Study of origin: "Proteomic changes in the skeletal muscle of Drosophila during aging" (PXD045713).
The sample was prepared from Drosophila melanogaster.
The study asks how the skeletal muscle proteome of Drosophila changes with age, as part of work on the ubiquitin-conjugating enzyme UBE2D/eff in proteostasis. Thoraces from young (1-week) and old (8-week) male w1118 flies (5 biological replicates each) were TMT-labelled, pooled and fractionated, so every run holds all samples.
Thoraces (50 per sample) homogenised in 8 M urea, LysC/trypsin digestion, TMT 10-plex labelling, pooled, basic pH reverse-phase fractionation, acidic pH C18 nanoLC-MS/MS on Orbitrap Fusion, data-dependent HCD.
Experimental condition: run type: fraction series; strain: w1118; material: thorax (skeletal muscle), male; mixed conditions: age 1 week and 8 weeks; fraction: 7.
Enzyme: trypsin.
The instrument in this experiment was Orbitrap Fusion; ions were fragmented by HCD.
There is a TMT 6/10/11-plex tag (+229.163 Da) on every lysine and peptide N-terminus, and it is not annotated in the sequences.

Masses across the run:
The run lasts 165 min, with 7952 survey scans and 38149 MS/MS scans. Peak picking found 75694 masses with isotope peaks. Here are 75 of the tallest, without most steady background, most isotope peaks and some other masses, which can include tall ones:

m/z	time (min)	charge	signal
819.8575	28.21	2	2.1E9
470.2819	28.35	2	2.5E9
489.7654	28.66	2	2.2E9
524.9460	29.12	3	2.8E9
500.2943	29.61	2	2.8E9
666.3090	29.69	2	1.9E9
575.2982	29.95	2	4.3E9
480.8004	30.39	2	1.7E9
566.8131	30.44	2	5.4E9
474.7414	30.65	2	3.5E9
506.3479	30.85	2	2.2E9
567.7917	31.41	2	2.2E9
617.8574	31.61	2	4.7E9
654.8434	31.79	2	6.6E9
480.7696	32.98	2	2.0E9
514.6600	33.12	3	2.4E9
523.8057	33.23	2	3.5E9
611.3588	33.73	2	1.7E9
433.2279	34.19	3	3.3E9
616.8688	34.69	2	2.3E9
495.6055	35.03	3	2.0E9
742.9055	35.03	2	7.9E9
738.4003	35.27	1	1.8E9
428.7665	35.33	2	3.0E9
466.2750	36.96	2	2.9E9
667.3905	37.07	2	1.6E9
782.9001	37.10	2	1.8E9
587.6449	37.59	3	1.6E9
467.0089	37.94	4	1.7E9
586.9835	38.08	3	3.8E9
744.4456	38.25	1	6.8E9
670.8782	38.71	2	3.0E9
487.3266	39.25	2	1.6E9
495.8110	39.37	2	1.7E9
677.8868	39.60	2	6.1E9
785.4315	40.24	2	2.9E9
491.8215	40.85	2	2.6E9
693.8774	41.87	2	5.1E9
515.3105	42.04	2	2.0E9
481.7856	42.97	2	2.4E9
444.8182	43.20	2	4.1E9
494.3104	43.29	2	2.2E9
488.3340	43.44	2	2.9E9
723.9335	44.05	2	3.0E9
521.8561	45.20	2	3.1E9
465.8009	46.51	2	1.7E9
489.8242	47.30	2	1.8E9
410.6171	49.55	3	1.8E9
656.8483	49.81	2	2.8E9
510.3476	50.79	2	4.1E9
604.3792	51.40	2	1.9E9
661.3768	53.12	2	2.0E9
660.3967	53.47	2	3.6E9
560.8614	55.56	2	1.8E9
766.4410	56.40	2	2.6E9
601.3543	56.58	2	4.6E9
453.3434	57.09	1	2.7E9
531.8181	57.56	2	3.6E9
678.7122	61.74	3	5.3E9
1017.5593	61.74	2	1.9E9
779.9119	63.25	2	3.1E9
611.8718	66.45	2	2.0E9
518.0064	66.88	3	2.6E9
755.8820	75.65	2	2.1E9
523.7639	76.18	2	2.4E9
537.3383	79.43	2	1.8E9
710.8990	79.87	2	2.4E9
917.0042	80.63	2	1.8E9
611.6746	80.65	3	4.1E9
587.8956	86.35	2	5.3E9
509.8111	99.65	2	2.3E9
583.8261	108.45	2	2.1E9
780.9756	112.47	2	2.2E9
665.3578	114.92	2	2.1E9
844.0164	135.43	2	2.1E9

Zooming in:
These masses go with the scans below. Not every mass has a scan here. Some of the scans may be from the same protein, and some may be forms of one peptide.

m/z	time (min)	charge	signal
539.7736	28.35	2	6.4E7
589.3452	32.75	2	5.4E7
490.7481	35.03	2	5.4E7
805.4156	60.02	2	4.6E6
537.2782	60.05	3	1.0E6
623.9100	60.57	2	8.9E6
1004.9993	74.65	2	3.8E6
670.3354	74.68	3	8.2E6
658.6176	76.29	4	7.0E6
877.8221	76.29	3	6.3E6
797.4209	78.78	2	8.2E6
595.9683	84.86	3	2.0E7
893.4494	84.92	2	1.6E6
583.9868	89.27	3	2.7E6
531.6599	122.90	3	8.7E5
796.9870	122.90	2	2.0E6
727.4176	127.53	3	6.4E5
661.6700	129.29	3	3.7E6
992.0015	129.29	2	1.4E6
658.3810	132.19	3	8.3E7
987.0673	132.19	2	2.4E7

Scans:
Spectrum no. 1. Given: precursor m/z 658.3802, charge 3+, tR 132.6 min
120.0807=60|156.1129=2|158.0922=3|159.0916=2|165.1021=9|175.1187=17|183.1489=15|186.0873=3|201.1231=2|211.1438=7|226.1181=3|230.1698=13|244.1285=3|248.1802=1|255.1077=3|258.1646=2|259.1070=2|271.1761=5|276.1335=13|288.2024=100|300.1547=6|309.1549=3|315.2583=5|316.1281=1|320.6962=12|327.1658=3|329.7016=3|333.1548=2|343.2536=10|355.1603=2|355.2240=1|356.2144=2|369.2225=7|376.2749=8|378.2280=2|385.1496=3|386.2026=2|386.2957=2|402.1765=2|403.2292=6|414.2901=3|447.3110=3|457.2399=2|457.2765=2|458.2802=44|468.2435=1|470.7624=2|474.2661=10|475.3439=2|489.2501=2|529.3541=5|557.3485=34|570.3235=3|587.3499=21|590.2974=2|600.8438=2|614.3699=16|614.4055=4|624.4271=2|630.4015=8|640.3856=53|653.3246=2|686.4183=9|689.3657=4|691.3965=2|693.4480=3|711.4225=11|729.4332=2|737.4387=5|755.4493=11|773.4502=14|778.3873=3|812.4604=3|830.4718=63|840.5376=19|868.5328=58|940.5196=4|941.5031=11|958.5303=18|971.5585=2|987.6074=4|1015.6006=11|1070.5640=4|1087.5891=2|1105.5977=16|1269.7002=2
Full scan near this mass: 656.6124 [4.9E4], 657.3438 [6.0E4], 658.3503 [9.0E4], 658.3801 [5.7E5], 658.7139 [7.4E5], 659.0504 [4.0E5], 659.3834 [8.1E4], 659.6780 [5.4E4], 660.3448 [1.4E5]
Annotation:
120.0807: F immonium
158.0922: y(1)-NH3
175.1187: y(1)
183.1489: internal PI-CO
186.0873: internal QG
201.1231: internal VT
211.1438: internal PI
226.1181: internal GSV-H2O
230.1698: tag ion
244.1285: internal GSV
271.1761: y(2)-NH3
276.1335: internal FQ
288.2024: y(2)
300.1547: internal LAD
315.2583: a(1)
333.1548: internal FQG
343.2536: b(1)
386.2026: y(3)-NH3
403.2292: y(3)
457.2399: y(4)-NH3
458.2802: b(2)
470.7624: y(9)-H2O++
474.2661: y(4)
529.3541: a(3)
557.3485: b(3)
570.3235: y(5)-NH3
587.3499: y(5)
600.8438: y(11)-H2O++
640.3856: b(4)-H2O
686.4183: y(6)
737.4387: b(5)-H2O
755.4493: b(5)
773.4502: y(7)
812.4604: y(8)-H2O
830.4718: y(8)
840.5376: a(6)
868.5328: b(6)
940.5196: y(9)-H2O
941.5031: y(9)-NH3
958.5303: y(9)
987.6074: a(7)
1015.6006: b(7)
1087.5891: y(10)-H2O
1105.5977: y(10)
1269.7002: b(10)-H2O
Assignment: IDVTPIFQGSVLADIR
Probability correct: 99%
Other candidates: none

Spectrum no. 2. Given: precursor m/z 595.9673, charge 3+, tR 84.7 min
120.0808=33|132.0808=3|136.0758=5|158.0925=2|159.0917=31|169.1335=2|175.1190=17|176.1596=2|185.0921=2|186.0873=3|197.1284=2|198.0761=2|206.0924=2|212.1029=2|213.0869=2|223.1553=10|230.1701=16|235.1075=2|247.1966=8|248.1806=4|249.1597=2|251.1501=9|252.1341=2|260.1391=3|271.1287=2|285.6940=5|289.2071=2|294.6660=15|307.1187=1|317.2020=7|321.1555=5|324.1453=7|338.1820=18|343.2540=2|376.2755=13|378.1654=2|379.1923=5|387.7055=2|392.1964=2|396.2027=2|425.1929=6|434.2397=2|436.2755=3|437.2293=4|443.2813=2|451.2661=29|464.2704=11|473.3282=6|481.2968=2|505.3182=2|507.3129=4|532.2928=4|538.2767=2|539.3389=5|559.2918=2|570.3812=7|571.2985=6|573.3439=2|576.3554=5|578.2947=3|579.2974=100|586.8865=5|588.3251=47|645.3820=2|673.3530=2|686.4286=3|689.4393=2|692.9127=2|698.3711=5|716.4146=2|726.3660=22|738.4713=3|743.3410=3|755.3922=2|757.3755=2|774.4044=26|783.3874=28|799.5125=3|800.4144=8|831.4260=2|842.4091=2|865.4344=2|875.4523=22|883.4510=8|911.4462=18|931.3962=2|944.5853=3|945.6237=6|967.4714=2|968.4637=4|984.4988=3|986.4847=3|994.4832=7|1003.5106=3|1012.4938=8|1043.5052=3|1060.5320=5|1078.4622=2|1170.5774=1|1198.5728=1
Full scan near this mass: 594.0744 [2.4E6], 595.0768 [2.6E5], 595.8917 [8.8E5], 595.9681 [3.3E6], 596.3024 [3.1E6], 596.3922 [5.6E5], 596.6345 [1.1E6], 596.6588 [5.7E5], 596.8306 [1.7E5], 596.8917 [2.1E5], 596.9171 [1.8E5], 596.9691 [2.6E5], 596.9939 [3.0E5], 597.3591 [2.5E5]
Annotation:
120.0808: F immonium
136.0758: Y immonium
158.0925: y(1)-NH3
159.0917: W immonium
175.1190: y(1)
186.0873: internal GQ
223.1553: internal HI-CO
230.1701: tag ion
251.1501: internal HI
289.2071: a(1)
294.6660: y(4)++
317.2020: b(1)
321.1555: y(2)-NH3
324.1453: internal WH
338.1820: y(2)
379.1923: y(5)-NH3++
387.7055: y(5)++
425.1929: internal TWH
434.2397: y(3)-NH3
436.2755: a(2)
437.2293: internal WHI
451.2661: y(3)
464.2704: b(2)
538.2767: internal TWHI
571.2985: y(4)-NH3
579.2974: b(3)
588.3251: y(4)
698.3711: a(4)
726.3660: b(4)
755.3922: a(5)
757.3755: y(5)-NH3
774.4044: y(5)
783.3874: b(5)
875.4523: y(6)
883.4510: a(6)
911.4462: b(6)
984.4988: a(7)
986.4847: y(7)-NH3
994.4832: b(7)-H2O
1003.5106: y(7)
1012.4938: b(7)
1043.5052: y(8)-NH3
1060.5320: y(8)
1170.5774: a(8)
1198.5728: b(8)
Assignment: SFDFGQTWHIYR
Probability correct: 99%
Other candidates: none

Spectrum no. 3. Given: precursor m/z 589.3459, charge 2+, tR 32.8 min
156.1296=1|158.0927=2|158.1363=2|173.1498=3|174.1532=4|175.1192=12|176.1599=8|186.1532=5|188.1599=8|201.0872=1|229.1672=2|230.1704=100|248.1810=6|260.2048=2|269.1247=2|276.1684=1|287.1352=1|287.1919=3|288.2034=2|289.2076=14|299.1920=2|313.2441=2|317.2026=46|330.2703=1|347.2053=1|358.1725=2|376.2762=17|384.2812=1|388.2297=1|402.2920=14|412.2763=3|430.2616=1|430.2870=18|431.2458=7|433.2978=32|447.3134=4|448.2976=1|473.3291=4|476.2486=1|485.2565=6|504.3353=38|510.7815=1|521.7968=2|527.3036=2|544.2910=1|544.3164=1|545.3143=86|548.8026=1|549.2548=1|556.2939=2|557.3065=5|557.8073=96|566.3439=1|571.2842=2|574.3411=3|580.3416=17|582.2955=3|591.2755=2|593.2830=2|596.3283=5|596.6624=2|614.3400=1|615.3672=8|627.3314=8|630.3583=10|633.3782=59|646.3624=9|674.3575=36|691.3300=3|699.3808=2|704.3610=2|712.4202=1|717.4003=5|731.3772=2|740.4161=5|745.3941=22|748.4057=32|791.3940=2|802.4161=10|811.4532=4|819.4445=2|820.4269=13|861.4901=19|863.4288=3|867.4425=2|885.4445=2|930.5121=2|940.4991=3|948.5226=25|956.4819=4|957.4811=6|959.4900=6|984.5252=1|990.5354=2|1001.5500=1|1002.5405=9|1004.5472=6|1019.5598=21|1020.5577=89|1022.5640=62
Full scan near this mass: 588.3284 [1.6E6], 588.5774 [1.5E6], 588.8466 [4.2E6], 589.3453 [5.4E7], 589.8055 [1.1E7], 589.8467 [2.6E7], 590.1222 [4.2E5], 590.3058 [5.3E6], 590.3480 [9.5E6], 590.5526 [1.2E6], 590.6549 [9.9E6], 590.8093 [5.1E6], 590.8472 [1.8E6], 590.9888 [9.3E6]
Annotation:
201.0872: internal EA
230.1704: tag ion
289.2076: a(1)
317.2026: b(1)
376.2762: y(1)
402.2920: a(2)
412.2763: b(2)-H2O
430.2870: b(2)
431.2458: y(6)++
433.2978: y(2)
504.3353: y(3)
527.3036: b(3)-H2O
545.3143: b(3)
580.3416: parent-H2O++
615.3672: y(4)-H2O
633.3782: y(4)
646.3624: a(4)
674.3575: b(4)
717.4003: a(5)
731.3772: y(5)-NH3
745.3941: b(5)
748.4057: y(5)
802.4161: b(6)
861.4901: y(6)
Assignment: SIDEAGK
Probability correct: 99%
Other candidates: none

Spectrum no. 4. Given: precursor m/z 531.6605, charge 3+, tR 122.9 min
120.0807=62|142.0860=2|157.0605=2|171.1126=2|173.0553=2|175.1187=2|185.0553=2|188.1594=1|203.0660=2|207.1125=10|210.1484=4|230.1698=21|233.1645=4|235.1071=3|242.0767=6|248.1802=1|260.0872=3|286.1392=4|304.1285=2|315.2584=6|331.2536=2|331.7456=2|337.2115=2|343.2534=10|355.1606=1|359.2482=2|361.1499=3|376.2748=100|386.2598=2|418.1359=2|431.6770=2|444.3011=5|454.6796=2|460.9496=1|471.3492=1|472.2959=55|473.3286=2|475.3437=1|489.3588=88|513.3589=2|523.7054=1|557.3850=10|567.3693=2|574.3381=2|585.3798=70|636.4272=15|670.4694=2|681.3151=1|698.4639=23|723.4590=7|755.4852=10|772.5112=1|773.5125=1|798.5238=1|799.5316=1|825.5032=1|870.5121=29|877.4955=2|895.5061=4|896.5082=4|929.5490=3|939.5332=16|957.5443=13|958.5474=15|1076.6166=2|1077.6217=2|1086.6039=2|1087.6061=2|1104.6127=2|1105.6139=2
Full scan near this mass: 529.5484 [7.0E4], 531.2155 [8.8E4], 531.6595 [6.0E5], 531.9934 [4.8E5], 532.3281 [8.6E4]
Annotation:
120.0807: F immonium
171.1126: internal LG
173.0553: internal GD
185.0553: internal DS-H2O
203.0660: internal DS
207.1125: internal SF-CO
230.1698: tag ion
235.1071: internal SF
242.0767: internal GDS-H2O
260.0872: internal GDS
286.1392: internal LGD
315.2584: a(1)
343.2534: b(1)
359.2482: y(1)-NH3
376.2748: y(1)
444.3011: a(2)
471.3492: y(2)-H2O
472.2959: b(2)
489.3588: y(2)
557.3850: a(3)
567.3693: b(3)-H2O
585.3798: b(3)
636.4272: y(3)
670.4694: a(4)
698.4639: b(4)
723.4590: y(4)
755.4852: b(5)
870.5121: b(6)
877.4955: y(6)-H2O
895.5061: y(6)
896.5082: y(6) isotope
929.5490: a(7)
939.5332: b(7)-H2O
957.5443: b(7)
958.5474: b(7) isotope
1076.6166: a(8)
1086.6039: b(8)-H2O
1087.6061: b(8)-H2O isotope
1104.6127: b(8)
1105.6139: b(8) isotope
Assignment: LEILGDSFLK
Probability correct: 99%
Other candidates: none

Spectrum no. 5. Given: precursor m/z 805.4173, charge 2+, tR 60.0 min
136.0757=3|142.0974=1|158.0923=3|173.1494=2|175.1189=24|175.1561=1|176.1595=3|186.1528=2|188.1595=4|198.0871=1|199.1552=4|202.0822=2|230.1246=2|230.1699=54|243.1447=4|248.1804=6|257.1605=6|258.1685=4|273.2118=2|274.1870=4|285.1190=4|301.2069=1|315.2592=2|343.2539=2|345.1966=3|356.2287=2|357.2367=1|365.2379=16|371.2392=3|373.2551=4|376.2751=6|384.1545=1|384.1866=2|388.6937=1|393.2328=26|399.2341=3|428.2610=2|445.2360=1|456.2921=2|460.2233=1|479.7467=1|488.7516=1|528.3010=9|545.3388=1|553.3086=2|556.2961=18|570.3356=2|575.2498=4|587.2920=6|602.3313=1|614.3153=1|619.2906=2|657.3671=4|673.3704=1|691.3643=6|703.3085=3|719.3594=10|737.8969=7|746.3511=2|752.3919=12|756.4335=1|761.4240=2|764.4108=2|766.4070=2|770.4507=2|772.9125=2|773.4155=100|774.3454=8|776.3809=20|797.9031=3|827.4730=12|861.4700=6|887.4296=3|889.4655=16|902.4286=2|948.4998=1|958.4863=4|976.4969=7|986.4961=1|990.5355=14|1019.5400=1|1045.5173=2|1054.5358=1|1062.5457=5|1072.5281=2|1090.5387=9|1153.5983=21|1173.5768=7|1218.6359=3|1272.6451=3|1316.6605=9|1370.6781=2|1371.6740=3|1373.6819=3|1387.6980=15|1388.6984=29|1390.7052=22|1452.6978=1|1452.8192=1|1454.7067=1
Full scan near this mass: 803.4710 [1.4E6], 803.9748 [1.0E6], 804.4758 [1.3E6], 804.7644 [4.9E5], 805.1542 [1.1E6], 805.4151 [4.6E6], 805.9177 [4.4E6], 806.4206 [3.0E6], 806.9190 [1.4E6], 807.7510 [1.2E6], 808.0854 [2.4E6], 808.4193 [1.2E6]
Annotation:
136.0757: Y immonium
158.0923: y(1)-NH3
175.1189: y(1)
230.1699: tag ion
257.1605: y(2)-NH3
274.1870: y(2)
356.2287: y(3)-NH3
365.2379: a(1)
373.2551: y(3)
384.1545: internal YYG
393.2328: b(1)
456.2921: y(4)-CH4SO
460.2233: internal NM(+15.99)VV
528.3010: a(2)
556.2961: b(2)
570.3356: y(5)-CH4SO
657.3671: y(6)-CH4SO
691.3643: a(3)
719.3594: b(3)
770.4507: y(7)-CH4SO
773.4155: parent-CH4SO++
776.3809: b(4)
827.4730: y(8)-CH4SO
861.4700: a(5)
889.4655: b(5)
948.4998: a(6)
958.4863: b(6)-H2O
976.4969: b(6)
990.5355: y(9)-CH4SO
1054.5358: y(9)
1062.5457: a(7)
1072.5281: b(7)-H2O
1090.5387: b(7)
1153.5983: y(10)-CH4SO
1173.5768: b(8)-CH4SO
1272.6451: b(9)-CH4SO
Assignment: YYYGISNM(+15.99)VVR
Probability correct: 99%
Other candidates: none

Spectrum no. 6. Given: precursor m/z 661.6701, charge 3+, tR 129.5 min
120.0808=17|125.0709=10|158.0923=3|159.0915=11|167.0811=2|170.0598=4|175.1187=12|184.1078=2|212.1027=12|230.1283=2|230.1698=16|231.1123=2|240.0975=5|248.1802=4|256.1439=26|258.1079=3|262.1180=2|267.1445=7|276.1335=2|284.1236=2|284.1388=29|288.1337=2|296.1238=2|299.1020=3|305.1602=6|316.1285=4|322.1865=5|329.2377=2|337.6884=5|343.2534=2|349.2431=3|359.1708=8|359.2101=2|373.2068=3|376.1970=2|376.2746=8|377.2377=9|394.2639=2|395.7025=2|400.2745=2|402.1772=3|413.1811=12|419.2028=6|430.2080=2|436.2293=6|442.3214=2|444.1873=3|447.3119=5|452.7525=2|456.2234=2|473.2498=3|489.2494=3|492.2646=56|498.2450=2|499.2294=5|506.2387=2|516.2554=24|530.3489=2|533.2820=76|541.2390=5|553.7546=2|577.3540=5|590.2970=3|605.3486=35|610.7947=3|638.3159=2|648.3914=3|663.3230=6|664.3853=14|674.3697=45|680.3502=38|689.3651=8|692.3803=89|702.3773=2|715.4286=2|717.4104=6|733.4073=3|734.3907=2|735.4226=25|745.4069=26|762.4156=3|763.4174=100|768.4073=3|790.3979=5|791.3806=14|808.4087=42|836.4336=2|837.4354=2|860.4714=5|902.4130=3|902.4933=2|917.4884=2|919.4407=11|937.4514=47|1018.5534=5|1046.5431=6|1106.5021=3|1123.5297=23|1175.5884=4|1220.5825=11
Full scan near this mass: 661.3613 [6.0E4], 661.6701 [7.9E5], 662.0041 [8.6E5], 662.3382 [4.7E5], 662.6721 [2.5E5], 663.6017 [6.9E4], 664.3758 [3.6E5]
Annotation:
120.0808: F immonium
158.0923: y(1)-NH3
159.0915: W immonium
175.1187: y(1)
184.1078: internal PN-CO
212.1027: internal PN
230.1698: tag ion
240.0975: internal EQ-H2O
256.1439: internal PW-CO
258.1079: internal EQ
262.1180: internal NF
267.1445: y(4)++
276.1335: internal QF
284.1388: internal PW
288.1337: internal WE-CO
305.1602: y(2)-NH3
316.1285: internal WE
322.1865: y(2)
349.2431: a(1)
359.1708: internal FPN
377.2377: b(1)
413.1811: internal PWE
419.2028: y(3)-NH3
436.2293: y(3)
444.1873: internal WEQ
492.2646: b(2)
506.2387: internal FPNF
516.2554: y(4)-NH3
533.2820: y(4)
541.2390: internal PWEQ
553.7546: y(8)-NH3++
577.3540: a(3)
605.3486: b(3)
610.7947: y(9)++
663.3230: y(5)-NH3
664.3853: a(4)
674.3697: b(4)-H2O
680.3502: y(5)
692.3803: b(4)
735.4226: a(5)
745.4069: b(5)-H2O
763.4174: b(5)
791.3806: y(6)-NH3
808.4087: y(6)
860.4714: b(6)
919.4407: y(7)-H2O
937.4514: y(7)
1018.5534: a(7)
1046.5431: b(7)
1106.5021: y(8)-NH3
1123.5297: y(8)
1175.5884: b(8)
1220.5825: y(9)
Assignment: FDLSAPWEQFPNFR
Probability correct: 99%
Other candidates: none

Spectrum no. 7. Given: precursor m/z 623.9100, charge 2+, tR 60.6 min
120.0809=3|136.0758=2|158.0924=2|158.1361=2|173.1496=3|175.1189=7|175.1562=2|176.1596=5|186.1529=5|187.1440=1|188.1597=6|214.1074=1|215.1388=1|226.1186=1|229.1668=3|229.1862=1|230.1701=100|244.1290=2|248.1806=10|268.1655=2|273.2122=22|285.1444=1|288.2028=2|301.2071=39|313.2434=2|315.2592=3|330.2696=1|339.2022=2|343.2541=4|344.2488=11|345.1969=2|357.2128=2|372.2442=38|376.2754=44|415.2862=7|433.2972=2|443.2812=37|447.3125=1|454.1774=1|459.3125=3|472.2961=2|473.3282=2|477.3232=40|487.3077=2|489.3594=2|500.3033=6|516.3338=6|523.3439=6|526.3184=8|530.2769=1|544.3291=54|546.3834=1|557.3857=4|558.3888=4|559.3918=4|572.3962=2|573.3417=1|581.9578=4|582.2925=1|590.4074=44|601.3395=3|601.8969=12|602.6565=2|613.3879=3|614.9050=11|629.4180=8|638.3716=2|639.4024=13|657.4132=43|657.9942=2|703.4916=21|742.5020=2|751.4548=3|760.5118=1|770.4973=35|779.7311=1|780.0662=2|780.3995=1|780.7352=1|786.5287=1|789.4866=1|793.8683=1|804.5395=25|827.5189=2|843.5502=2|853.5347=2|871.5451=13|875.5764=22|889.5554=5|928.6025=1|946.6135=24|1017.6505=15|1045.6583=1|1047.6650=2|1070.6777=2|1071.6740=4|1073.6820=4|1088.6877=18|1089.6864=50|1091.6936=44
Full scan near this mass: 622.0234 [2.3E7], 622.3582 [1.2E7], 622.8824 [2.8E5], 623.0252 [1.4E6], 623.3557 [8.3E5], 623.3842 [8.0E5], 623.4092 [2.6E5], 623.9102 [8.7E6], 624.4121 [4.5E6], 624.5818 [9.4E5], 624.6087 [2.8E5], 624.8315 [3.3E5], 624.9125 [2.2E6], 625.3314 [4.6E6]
Annotation:
187.1440: internal TI-CO
215.1388: internal TI
226.1186: internal AAT-H2O
230.1701: tag ion
244.1290: internal AAT
273.2122: a(1)
301.2071: b(1)
344.2488: a(2)
357.2128: internal AATI
372.2442: b(2)
376.2754: y(1)
415.2862: a(3)
443.2812: b(3)
459.3125: y(2)-H2O
477.3232: y(2)
516.3338: a(4)
526.3184: b(4)-H2O
544.3291: b(4)
572.3962: y(3)-H2O
590.4074: y(3)
614.9050: parent-H2O++
629.4180: a(5)
639.4024: b(5)-H2O
657.4132: b(5)
703.4916: y(4)
742.5020: a(6)
770.4973: b(6)
786.5287: y(5)-H2O
804.5395: y(5)
843.5502: a(7)
853.5347: b(7)-H2O
871.5451: b(7)
875.5764: y(6)
928.6025: y(7)-H2O
946.6135: y(7)
Assignment: AAATILTK
Probability correct: 99%
Other candidates: none

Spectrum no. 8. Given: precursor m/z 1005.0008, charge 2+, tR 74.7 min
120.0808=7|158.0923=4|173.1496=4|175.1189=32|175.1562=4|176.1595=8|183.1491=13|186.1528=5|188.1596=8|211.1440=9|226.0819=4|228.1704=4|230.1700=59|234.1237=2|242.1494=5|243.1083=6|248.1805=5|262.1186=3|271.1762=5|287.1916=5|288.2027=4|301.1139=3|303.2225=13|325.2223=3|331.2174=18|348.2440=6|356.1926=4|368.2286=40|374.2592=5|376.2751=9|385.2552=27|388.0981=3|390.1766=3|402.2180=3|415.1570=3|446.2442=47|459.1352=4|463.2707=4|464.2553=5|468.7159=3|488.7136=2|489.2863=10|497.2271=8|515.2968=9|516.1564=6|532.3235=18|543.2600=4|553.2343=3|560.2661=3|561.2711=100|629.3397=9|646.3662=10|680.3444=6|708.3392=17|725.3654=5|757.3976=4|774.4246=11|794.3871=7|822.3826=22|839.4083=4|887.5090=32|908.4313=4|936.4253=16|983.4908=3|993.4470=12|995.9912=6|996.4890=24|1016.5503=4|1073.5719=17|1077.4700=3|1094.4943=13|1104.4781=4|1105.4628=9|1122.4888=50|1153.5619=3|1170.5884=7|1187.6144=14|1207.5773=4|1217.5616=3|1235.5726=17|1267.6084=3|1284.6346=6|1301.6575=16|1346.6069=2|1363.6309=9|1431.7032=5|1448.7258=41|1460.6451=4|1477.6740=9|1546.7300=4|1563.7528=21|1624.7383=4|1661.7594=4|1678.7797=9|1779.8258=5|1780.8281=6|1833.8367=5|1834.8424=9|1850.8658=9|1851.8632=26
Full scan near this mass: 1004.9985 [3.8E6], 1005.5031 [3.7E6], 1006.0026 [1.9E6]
Annotation:
120.0808: F immonium
158.0923: y(1)-NH3
175.1189: y(1)
183.1491: internal PI-CO
211.1440: internal PI
230.1700: tag ion
234.1237: internal FN-CO
242.1494: internal IQ
243.1083: internal QN
262.1186: internal FN
271.1762: y(2)-NH3
288.2027: y(2)
301.1139: internal NGE
303.2225: a(1)
331.2174: b(1)
356.1926: internal IQN
368.2286: y(3)-NH3
385.2552: y(3)
390.1766: internal QNF
415.1570: internal NNGE
446.2442: b(2)
515.2968: y(4)-NH3
532.3235: y(4)
543.2600: b(3)-H2O
561.2711: b(3)
629.3397: y(5)-NH3
646.3662: y(5)
680.3444: a(4)
708.3392: b(4)
757.3976: y(6)-NH3
774.4246: y(6)
794.3871: a(5)
822.3826: b(5)
887.5090: y(7)
908.4313: a(6)
936.4253: b(6)
993.4470: b(7)
995.9912: parent-H2O++
996.4890: parent-NH3++
1016.5503: y(8)
1073.5719: y(9)
1094.4943: a(8)
1104.4781: b(8)-H2O
1105.4628: b(8)-NH3
1122.4888: b(8)
1170.5884: y(10)-NH3
1187.6144: y(10)
1207.5773: a(9)
1217.5616: b(9)-H2O
1235.5726: b(9)
1284.6346: y(11)-NH3
1301.6575: y(11)
1346.6069: b(10)-NH3
1363.6309: b(10)
1431.7032: y(12)-NH3
1448.7258: y(12)
1460.6451: b(11)-NH3
1477.6740: b(11)
1546.7300: y(13)-NH3
1563.7528: y(13)
1624.7383: b(12)
1661.7594: y(14)-NH3
1678.7797: y(14)
Assignment: TDDFNNGEIQNFPIR
Probability correct: 99%
Other candidates: none

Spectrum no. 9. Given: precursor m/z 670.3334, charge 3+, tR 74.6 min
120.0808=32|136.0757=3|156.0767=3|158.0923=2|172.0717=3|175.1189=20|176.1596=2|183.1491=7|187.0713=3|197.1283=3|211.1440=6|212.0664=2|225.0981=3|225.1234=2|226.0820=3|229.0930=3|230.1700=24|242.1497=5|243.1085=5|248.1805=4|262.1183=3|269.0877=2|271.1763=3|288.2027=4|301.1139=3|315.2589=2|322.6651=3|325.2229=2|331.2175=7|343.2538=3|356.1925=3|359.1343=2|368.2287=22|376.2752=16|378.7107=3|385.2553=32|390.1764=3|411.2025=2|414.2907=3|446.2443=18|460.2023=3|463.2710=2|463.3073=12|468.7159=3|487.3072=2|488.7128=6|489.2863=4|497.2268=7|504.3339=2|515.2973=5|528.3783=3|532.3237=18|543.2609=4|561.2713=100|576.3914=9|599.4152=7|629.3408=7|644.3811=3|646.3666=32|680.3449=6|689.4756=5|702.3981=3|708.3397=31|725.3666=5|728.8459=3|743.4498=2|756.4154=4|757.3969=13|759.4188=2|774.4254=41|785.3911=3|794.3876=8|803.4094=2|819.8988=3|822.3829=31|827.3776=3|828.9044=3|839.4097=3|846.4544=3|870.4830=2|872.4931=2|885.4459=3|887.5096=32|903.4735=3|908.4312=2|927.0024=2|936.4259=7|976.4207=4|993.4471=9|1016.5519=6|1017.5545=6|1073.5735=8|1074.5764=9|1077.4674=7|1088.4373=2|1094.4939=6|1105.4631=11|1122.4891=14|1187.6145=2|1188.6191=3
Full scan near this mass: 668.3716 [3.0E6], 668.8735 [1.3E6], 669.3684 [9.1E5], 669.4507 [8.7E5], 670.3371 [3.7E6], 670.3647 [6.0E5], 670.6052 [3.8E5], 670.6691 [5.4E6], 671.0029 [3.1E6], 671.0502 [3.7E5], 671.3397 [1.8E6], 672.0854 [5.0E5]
Same neutral mass as scan 8, in a different charge state and at about the same time. Recurring here: scan 8's y(3), y(4), y(5), y(6), y(7), y(8), y(9) and y(10).
Annotation:
120.0808: F immonium
158.0923: y(1)-NH3
172.0717: internal NG
175.1189: y(1)
183.1491: internal PI-CO
187.0713: internal GE
211.1440: internal PI
229.0930: internal NN
230.1700: tag ion
242.1497: internal IQ
243.1085: internal QN
262.1183: internal FN
271.1763: y(2)-NH3
288.2027: y(2)
301.1139: internal NGE
331.2175: b(1)
356.1925: internal IQN
368.2287: y(3)-NH3
385.2553: y(3)
390.1764: internal QNF
446.2443: b(2)
515.2973: y(4)-NH3
532.3237: y(4)
543.2609: b(3)-H2O
561.2713: b(3)
629.3408: y(5)-NH3
646.3666: y(5)
680.3449: a(4)
708.3397: b(4)
757.3969: y(6)-NH3
774.4254: y(6)
794.3876: a(5)
822.3829: b(5)
870.4830: y(7)-NH3
887.5096: y(7)
908.4312: a(6)
936.4259: b(6)
976.4207: b(7)-NH3
993.4471: b(7)
1016.5519: y(8)
1017.5545: y(8) isotope
1073.5735: y(9)
1074.5764: y(9) isotope
1094.4939: a(8)
1105.4631: b(8)-NH3
1122.4891: b(8)
1187.6145: y(10)
1188.6191: y(10) isotope
Assignment: TDDFNNGEIQNFPIR
Probability correct: 99%
Other candidates: none

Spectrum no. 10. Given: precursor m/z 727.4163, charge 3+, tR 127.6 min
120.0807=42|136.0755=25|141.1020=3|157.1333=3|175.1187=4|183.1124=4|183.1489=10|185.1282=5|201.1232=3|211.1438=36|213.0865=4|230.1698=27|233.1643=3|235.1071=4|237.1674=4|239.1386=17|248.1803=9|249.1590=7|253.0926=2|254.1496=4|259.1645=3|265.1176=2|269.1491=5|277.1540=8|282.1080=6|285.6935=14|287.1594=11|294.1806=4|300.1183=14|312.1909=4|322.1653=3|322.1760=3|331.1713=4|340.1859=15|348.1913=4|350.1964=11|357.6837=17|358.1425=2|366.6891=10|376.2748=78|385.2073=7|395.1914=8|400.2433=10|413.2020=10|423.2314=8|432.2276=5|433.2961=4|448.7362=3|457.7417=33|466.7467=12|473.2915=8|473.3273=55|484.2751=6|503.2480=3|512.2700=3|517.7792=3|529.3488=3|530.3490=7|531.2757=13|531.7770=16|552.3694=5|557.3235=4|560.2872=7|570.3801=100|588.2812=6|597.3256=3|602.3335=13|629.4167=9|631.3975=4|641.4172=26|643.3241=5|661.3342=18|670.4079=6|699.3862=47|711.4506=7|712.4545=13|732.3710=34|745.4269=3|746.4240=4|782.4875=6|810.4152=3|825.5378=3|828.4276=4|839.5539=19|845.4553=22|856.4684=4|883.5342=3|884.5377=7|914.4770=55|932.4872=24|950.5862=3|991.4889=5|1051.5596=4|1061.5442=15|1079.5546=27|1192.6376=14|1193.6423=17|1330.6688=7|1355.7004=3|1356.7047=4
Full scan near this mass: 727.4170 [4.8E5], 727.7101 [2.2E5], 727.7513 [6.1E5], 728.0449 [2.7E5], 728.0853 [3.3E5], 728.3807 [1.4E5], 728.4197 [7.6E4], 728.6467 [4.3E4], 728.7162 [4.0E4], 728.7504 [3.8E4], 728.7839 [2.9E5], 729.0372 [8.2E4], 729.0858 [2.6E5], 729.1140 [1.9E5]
Annotation:
120.0807: F immonium
136.0755: Y immonium
157.1333: internal AL-CO
183.1124: internal LS-H2O
185.1282: internal AL
201.1232: internal LS
230.1698: tag ion
235.1071: internal SF
237.1674: y(2)++
249.1590: internal IY-CO
277.1540: internal IY
285.6935: y(3)++
348.1913: internal LSF
376.2748: y(1)
432.2276: b(2)
473.3273: y(2)
552.3694: y(3)-H2O
560.2872: b(3)
570.3801: y(3)
641.4172: y(4)
643.3241: b(4)-H2O
661.3342: b(4)
712.4545: y(5)
732.3710: b(5)
825.5378: y(6)
828.4276: b(6)-NH3
845.4553: b(6)
914.4770: b(7)-H2O
932.4872: b(7)
1051.5596: a(8)
1061.5442: b(8)-H2O
1079.5546: b(8)
1192.6376: b(9)
1193.6423: b(9) isotope
1355.7004: b(10)
1356.7047: b(10) isotope
Assignment: SDQTALSFIYLAAPPK
Probability correct: 99%
Other candidates: none

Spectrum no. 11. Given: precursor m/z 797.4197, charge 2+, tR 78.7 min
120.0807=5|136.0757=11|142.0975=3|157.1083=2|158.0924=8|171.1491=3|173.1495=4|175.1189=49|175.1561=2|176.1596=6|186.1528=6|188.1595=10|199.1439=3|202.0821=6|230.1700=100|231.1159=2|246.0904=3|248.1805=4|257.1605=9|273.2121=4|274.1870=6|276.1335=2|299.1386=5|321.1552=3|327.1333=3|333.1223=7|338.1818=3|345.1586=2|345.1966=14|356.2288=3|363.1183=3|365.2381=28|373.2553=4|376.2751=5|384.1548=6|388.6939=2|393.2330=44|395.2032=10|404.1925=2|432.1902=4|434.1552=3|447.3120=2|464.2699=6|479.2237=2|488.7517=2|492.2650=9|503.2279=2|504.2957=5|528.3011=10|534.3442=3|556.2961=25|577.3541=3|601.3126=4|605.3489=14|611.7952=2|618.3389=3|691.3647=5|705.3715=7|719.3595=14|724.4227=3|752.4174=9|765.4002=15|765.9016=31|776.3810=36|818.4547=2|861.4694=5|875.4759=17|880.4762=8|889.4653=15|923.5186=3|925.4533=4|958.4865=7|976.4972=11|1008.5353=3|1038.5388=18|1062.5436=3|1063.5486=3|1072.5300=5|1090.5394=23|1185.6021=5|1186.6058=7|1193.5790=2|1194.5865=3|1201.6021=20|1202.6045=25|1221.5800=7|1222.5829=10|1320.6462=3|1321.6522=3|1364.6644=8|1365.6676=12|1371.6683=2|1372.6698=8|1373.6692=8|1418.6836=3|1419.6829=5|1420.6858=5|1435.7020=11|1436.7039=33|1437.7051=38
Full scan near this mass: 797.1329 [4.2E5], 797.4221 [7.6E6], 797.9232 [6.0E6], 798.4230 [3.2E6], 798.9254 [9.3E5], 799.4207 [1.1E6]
Against scan 5, this peptide measures about 16.00 Da lighter. Shared peaks include that scan's b(3), b(4), b(5), b(6), b(7), y(1), y(2) and y(3). Shifted by that mass: scan 5's y(9) to 1038.5388.
Annotation:
136.0757: Y immonium
157.1083: y(1)-H2O
158.0924: y(1)-NH3
171.1491: internal VV-CO
175.1189: y(1)
199.1439: internal VV
202.0821: internal SN
230.1700: tag ion
231.1159: internal MV
246.0904: internal NM
257.1605: y(2)-NH3
274.1870: y(2)
299.1386: internal YY-CO
327.1333: internal YY
333.1223: internal SNM
345.1586: internal NMV
356.2288: y(3)-NH3
365.2381: a(1)
373.2553: y(3)
384.1548: internal YYG
393.2330: b(1)
432.1902: internal SNMV
504.2957: y(4)
528.3011: a(2)
556.2961: b(2)
618.3389: y(5)
691.3647: a(3)
705.3715: y(6)
719.3595: b(3)
776.3810: b(4)
818.4547: y(7)
861.4694: a(5)
875.4759: y(8)
889.4653: b(5)
958.4865: b(6)-H2O
976.4972: b(6)
1038.5388: y(9)
1062.5436: a(7)
1063.5486: a(7) isotope
1072.5300: b(7)-H2O
1090.5394: b(7)
1193.5790: a(8)
1194.5865: a(8) isotope
1201.6021: y(10)
1202.6045: y(10) isotope
1221.5800: b(8)
1222.5829: b(8) isotope
1320.6462: b(9)
1321.6522: b(9) isotope
Assignment: YYYGISNMVVR
Probability correct: 99%
Other candidates: none

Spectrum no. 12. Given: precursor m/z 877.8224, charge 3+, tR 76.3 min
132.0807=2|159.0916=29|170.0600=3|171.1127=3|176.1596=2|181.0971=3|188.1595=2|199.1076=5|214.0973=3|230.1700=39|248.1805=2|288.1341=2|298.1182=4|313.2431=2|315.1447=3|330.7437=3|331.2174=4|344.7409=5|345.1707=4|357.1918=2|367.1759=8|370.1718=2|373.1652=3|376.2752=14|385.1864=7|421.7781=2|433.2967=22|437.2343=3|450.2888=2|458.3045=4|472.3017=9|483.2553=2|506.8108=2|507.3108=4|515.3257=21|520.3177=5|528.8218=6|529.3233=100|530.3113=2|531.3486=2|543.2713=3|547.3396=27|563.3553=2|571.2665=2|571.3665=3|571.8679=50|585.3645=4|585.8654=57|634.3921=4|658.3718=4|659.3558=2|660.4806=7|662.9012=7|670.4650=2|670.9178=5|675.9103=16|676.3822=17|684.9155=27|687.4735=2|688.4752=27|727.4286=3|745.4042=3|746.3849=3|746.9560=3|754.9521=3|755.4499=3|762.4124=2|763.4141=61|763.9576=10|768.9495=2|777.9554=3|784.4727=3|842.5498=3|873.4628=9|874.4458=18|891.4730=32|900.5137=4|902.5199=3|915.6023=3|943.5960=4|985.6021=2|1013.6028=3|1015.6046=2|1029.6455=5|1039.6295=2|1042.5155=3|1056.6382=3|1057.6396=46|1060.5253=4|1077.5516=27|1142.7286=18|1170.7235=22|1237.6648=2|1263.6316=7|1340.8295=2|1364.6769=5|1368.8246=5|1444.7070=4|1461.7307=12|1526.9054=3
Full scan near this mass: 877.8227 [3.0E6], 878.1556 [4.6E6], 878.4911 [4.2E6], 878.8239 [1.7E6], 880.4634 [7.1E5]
Annotation:
159.0916: W immonium
171.1127: internal PT-CO
181.0971: internal PT-H2O
199.1076: internal PT
230.1700: tag ion
288.1341: internal TW
315.1447: internal WQ
331.2174: b(1)
344.7409: b(2)++
345.1707: internal WW-CO
367.1759: internal PTW-H2O
370.1718: internal PGTN
373.1652: internal WW
376.2752: y(1)
385.1864: internal PTW
421.7781: b(4)++
433.2967: y(2)
437.2343: y(6)-H2O++
472.3017: b(5)++
483.2553: internal PGTNI
520.3177: b(6)-H2O++
529.3233: b(6)++
530.3113: y(3)-NH3
547.3396: y(3)
571.2665: internal PTWW
585.8654: b(7)++
634.3921: b(8)++
658.3718: y(4)-H2O
659.3558: y(4)-NH3
660.4806: a(2)
670.4650: b(2)-H2O
675.9103: b(9)-H2O++
676.3822: y(4)
684.9155: b(9)++
688.4752: b(2)
745.4042: y(5)-H2O
746.3849: y(5)-NH3
763.4141: y(5)
768.9495: b(10)-H2O++
777.9554: b(10)++
842.5498: b(4)
873.4628: y(6)-H2O
874.4458: y(6)-NH3
891.4730: y(6)
915.6023: a(5)
943.5960: b(5)
1029.6455: a(6)
1039.6295: b(6)-H2O
1057.6396: b(6)
1060.5253: y(7)-NH3
1077.5516: y(7)
1142.7286: a(7)
1170.7235: b(7)
1263.6316: y(8)
1340.8295: a(9)
1364.6769: y(9)
1368.8246: b(9)
1444.7070: y(10)-NH3
1461.7307: y(10)
Assignment: TKPGTNIPTWWQSENGK
Probability correct: 99%
Other candidates: none

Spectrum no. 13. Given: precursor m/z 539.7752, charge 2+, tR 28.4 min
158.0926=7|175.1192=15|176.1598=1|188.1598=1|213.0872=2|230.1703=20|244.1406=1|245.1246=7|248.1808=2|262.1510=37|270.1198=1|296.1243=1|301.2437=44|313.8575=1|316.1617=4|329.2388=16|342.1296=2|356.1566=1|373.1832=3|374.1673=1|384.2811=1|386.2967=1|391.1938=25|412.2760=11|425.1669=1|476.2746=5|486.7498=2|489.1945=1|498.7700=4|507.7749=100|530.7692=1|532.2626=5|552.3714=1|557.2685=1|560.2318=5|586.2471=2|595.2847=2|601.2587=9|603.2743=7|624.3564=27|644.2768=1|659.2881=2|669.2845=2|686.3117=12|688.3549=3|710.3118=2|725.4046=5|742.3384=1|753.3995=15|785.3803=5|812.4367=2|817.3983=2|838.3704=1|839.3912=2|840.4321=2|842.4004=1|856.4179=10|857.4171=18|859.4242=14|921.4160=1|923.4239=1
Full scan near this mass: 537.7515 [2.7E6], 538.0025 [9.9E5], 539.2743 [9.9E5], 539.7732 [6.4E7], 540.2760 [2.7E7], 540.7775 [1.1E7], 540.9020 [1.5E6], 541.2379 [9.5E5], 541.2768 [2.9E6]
Annotation:
158.0926: y(1)-NH3
175.1192: y(1)
230.1703: tag ion
244.1406: y(2)-H2O
245.1246: y(2)-NH3
262.1510: y(2)
301.2437: a(1)
329.2388: b(1)
342.1296: internal PDE
373.1832: y(3)-H2O
374.1673: y(3)-NH3
391.1938: y(3)
412.2760: b(2)-CH4SO
476.2746: b(2)
489.1945: y(4)-NH3
507.7749: parent-CH4SO++
530.7692: parent-H2O++
586.2471: y(5)-NH3
603.2743: y(5)
624.3564: b(4)-CH4SO
686.3117: y(6)-CH4SO
688.3549: b(4)
753.3995: b(5)-CH4SO
817.3983: b(5)
840.4321: b(6)-CH4SO
Assignment: VM(+15.99)PDESR
Probability correct: 99%
Other candidates: none

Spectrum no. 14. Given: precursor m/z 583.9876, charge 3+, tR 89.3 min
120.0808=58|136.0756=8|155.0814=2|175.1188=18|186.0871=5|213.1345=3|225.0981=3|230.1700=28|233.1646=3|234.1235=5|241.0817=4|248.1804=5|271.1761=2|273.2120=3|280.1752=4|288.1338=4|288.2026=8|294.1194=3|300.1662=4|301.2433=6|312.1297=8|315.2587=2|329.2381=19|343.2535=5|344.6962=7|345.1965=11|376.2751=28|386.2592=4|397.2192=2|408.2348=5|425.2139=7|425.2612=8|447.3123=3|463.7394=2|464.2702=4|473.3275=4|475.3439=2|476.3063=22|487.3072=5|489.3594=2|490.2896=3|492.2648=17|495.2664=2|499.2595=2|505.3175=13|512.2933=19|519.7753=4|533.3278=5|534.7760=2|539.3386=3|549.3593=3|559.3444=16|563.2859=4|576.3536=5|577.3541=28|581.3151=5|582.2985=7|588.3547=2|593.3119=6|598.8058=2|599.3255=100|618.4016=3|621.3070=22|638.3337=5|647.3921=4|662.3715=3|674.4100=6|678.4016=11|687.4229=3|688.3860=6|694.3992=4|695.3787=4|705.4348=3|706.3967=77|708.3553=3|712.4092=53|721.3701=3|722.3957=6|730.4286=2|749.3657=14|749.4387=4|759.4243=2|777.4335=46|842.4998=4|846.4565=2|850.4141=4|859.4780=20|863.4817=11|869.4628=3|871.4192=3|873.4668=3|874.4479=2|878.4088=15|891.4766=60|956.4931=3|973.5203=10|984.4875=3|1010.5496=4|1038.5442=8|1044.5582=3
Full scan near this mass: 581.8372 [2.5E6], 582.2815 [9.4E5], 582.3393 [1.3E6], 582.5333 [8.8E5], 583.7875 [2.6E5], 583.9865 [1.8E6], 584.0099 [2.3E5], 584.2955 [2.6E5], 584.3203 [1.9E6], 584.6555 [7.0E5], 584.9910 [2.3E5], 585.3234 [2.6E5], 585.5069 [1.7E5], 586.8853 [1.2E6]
Annotation:
120.0808: F immonium
175.1188: y(1)
186.0871: internal AN
213.1345: y(3)++
225.0981: internal SH
230.1700: tag ion
271.1761: y(2)-NH3
288.2026: y(2)
294.1194: internal SSH-H2O
300.1662: y(5)++
301.2433: a(1)
312.1297: internal SSH
329.2381: b(1)
408.2348: y(3)-NH3
425.2139: internal LSSH
425.2612: y(3)
476.3063: b(2)
495.2664: y(4)-NH3
512.2933: y(4)
549.3593: a(3)
559.3444: b(3)-H2O
577.3541: b(3)
581.3151: y(5)-H2O
582.2985: y(5)-NH3
599.3255: y(5)
678.4016: a(4)
688.3860: b(4)-H2O
694.3992: y(6)-H2O
695.3787: y(6)-NH3
706.3967: b(4)
712.4092: y(6)
749.4387: a(5)
759.4243: b(5)-H2O
777.4335: b(5)
859.4780: y(7)
863.4817: a(6)
873.4668: b(6)-H2O
874.4479: b(6)-NH3
891.4766: b(6)
956.4931: y(8)-NH3
973.5203: y(8)
1010.5496: a(7)
1038.5442: b(7)
1044.5582: y(9)
Assignment: VFTEANFLSSHLR
Probability correct: 99%
Other candidates: none

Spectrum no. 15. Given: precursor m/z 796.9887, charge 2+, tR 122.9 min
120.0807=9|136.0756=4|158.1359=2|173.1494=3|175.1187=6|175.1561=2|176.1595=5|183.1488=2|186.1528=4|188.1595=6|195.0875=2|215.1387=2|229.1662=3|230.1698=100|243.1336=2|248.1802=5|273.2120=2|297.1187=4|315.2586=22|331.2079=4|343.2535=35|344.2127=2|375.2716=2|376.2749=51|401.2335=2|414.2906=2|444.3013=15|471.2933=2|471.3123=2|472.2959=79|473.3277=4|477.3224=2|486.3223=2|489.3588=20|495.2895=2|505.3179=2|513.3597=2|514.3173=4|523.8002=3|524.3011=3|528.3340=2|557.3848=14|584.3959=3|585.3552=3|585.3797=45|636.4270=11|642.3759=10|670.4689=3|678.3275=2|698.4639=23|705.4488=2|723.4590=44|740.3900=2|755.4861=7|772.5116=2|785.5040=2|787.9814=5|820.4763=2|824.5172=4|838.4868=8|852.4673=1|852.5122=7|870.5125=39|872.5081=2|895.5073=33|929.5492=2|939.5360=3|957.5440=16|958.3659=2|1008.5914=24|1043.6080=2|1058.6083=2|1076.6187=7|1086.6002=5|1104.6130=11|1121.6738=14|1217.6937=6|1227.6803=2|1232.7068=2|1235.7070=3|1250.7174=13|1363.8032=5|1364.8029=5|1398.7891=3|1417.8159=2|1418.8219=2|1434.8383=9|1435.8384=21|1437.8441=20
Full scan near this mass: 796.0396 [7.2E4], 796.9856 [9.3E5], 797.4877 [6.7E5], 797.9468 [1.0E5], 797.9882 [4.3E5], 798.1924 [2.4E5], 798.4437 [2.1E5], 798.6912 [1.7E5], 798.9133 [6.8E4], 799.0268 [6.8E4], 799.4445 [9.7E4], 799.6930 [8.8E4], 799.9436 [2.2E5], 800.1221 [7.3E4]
The same neutral mass as scan 4, at another charge and at about the same time. The peaks in common include that scan's b(6), b(7), b(8), y(1), y(2), y(3), y(4) and y(6).
Annotation:
120.0807: F immonium
215.1387: internal EI-CO
230.1698: tag ion
243.1336: internal EI
315.2586: a(1)
343.2535: b(1)
376.2749: y(1)
444.3013: a(2)
472.2959: b(2)
489.3588: y(2)
557.3848: a(3)
585.3797: b(3)
636.4270: y(3)
670.4689: a(4)
698.4639: b(4)
705.4488: y(4)-H2O
723.4590: y(4)
755.4861: b(5)
787.9814: parent-H2O++
820.4763: y(5)-H2O
838.4868: y(5)
870.5125: b(6)
895.5073: y(6)
929.5492: a(7)
939.5360: b(7)-H2O
957.5440: b(7)
1008.5914: y(7)
1076.6187: a(8)
1086.6002: b(8)-H2O
1104.6130: b(8)
1121.6738: y(8)
1217.6937: b(9)
1232.7068: y(9)-H2O
1250.7174: y(9)
Assignment: LEILGDSFLK
Probability correct: 99%
Other candidates: none

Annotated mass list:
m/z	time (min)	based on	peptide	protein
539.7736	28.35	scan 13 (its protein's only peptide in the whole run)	VM(+15.99)PDESR	RE30975p (Q8SYW2) (rests on one peptide)
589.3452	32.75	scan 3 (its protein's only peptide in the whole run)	SIDEAGK	IscU (rests on one peptide)
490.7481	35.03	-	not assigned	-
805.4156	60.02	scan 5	YYYGISNM(+15.99)VVR	LanB1
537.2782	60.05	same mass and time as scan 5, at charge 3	YYYGISNM(+15.99)VVR	LanB1
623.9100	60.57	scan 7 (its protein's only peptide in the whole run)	AAATILTK	ldd (rests on one peptide)
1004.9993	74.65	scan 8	TDDFNNGEIQNFPIR	Solute carrier family 12 member 9 (Q9VJ75)
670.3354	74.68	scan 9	TDDFNNGEIQNFPIR	Solute carrier family 12 member 9 (Q9VJ75)
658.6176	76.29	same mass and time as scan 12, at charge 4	TKPGTNIPTWWQSENGK	LanB1
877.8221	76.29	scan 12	TKPGTNIPTWWQSENGK	LanB1
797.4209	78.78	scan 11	YYYGISNMVVR	LanB1
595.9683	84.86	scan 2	SFDFGQTWHIYR	LanB1
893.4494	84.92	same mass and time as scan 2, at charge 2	SFDFGQTWHIYR	LanB1
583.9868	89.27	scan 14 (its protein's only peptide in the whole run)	VFTEANFLSSHLR	indra (rests on one peptide)
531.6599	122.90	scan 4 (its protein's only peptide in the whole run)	LEILGDSFLK	Dcr-2 (rests on one peptide)
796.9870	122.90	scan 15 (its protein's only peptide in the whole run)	LEILGDSFLK	Dcr-2 (rests on one peptide)
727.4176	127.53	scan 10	SDQTALSFIYLAAPPK	Solute carrier family 12 member 9 (Q9VJ75)
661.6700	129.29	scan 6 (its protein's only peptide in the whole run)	FDLSAPWEQFPNFR	ND-30 (rests on one peptide)
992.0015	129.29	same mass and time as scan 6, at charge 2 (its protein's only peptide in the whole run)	FDLSAPWEQFPNFR	ND-30 (rests on one peptide)
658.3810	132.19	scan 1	IDVTPIFQGSVLADIR	LanB1
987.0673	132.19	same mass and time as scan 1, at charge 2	IDVTPIFQGSVLADIR	LanB1

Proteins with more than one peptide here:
- Scans 1, 2, 5, 11 and 12: 4 peptides of Laminin subunit beta-1 (LanB1, P11046). These scans cover residues 120-136, 171-182, 275-285 and 732-747 of its 1788 residues.
- Scans 8, 9 and 10: 2 peptides of Solute carrier family 12 member 9 (Dmel\CG10413, Q9VJ75). These scans cover residues 678-692 and 885-900 of its 941 residues.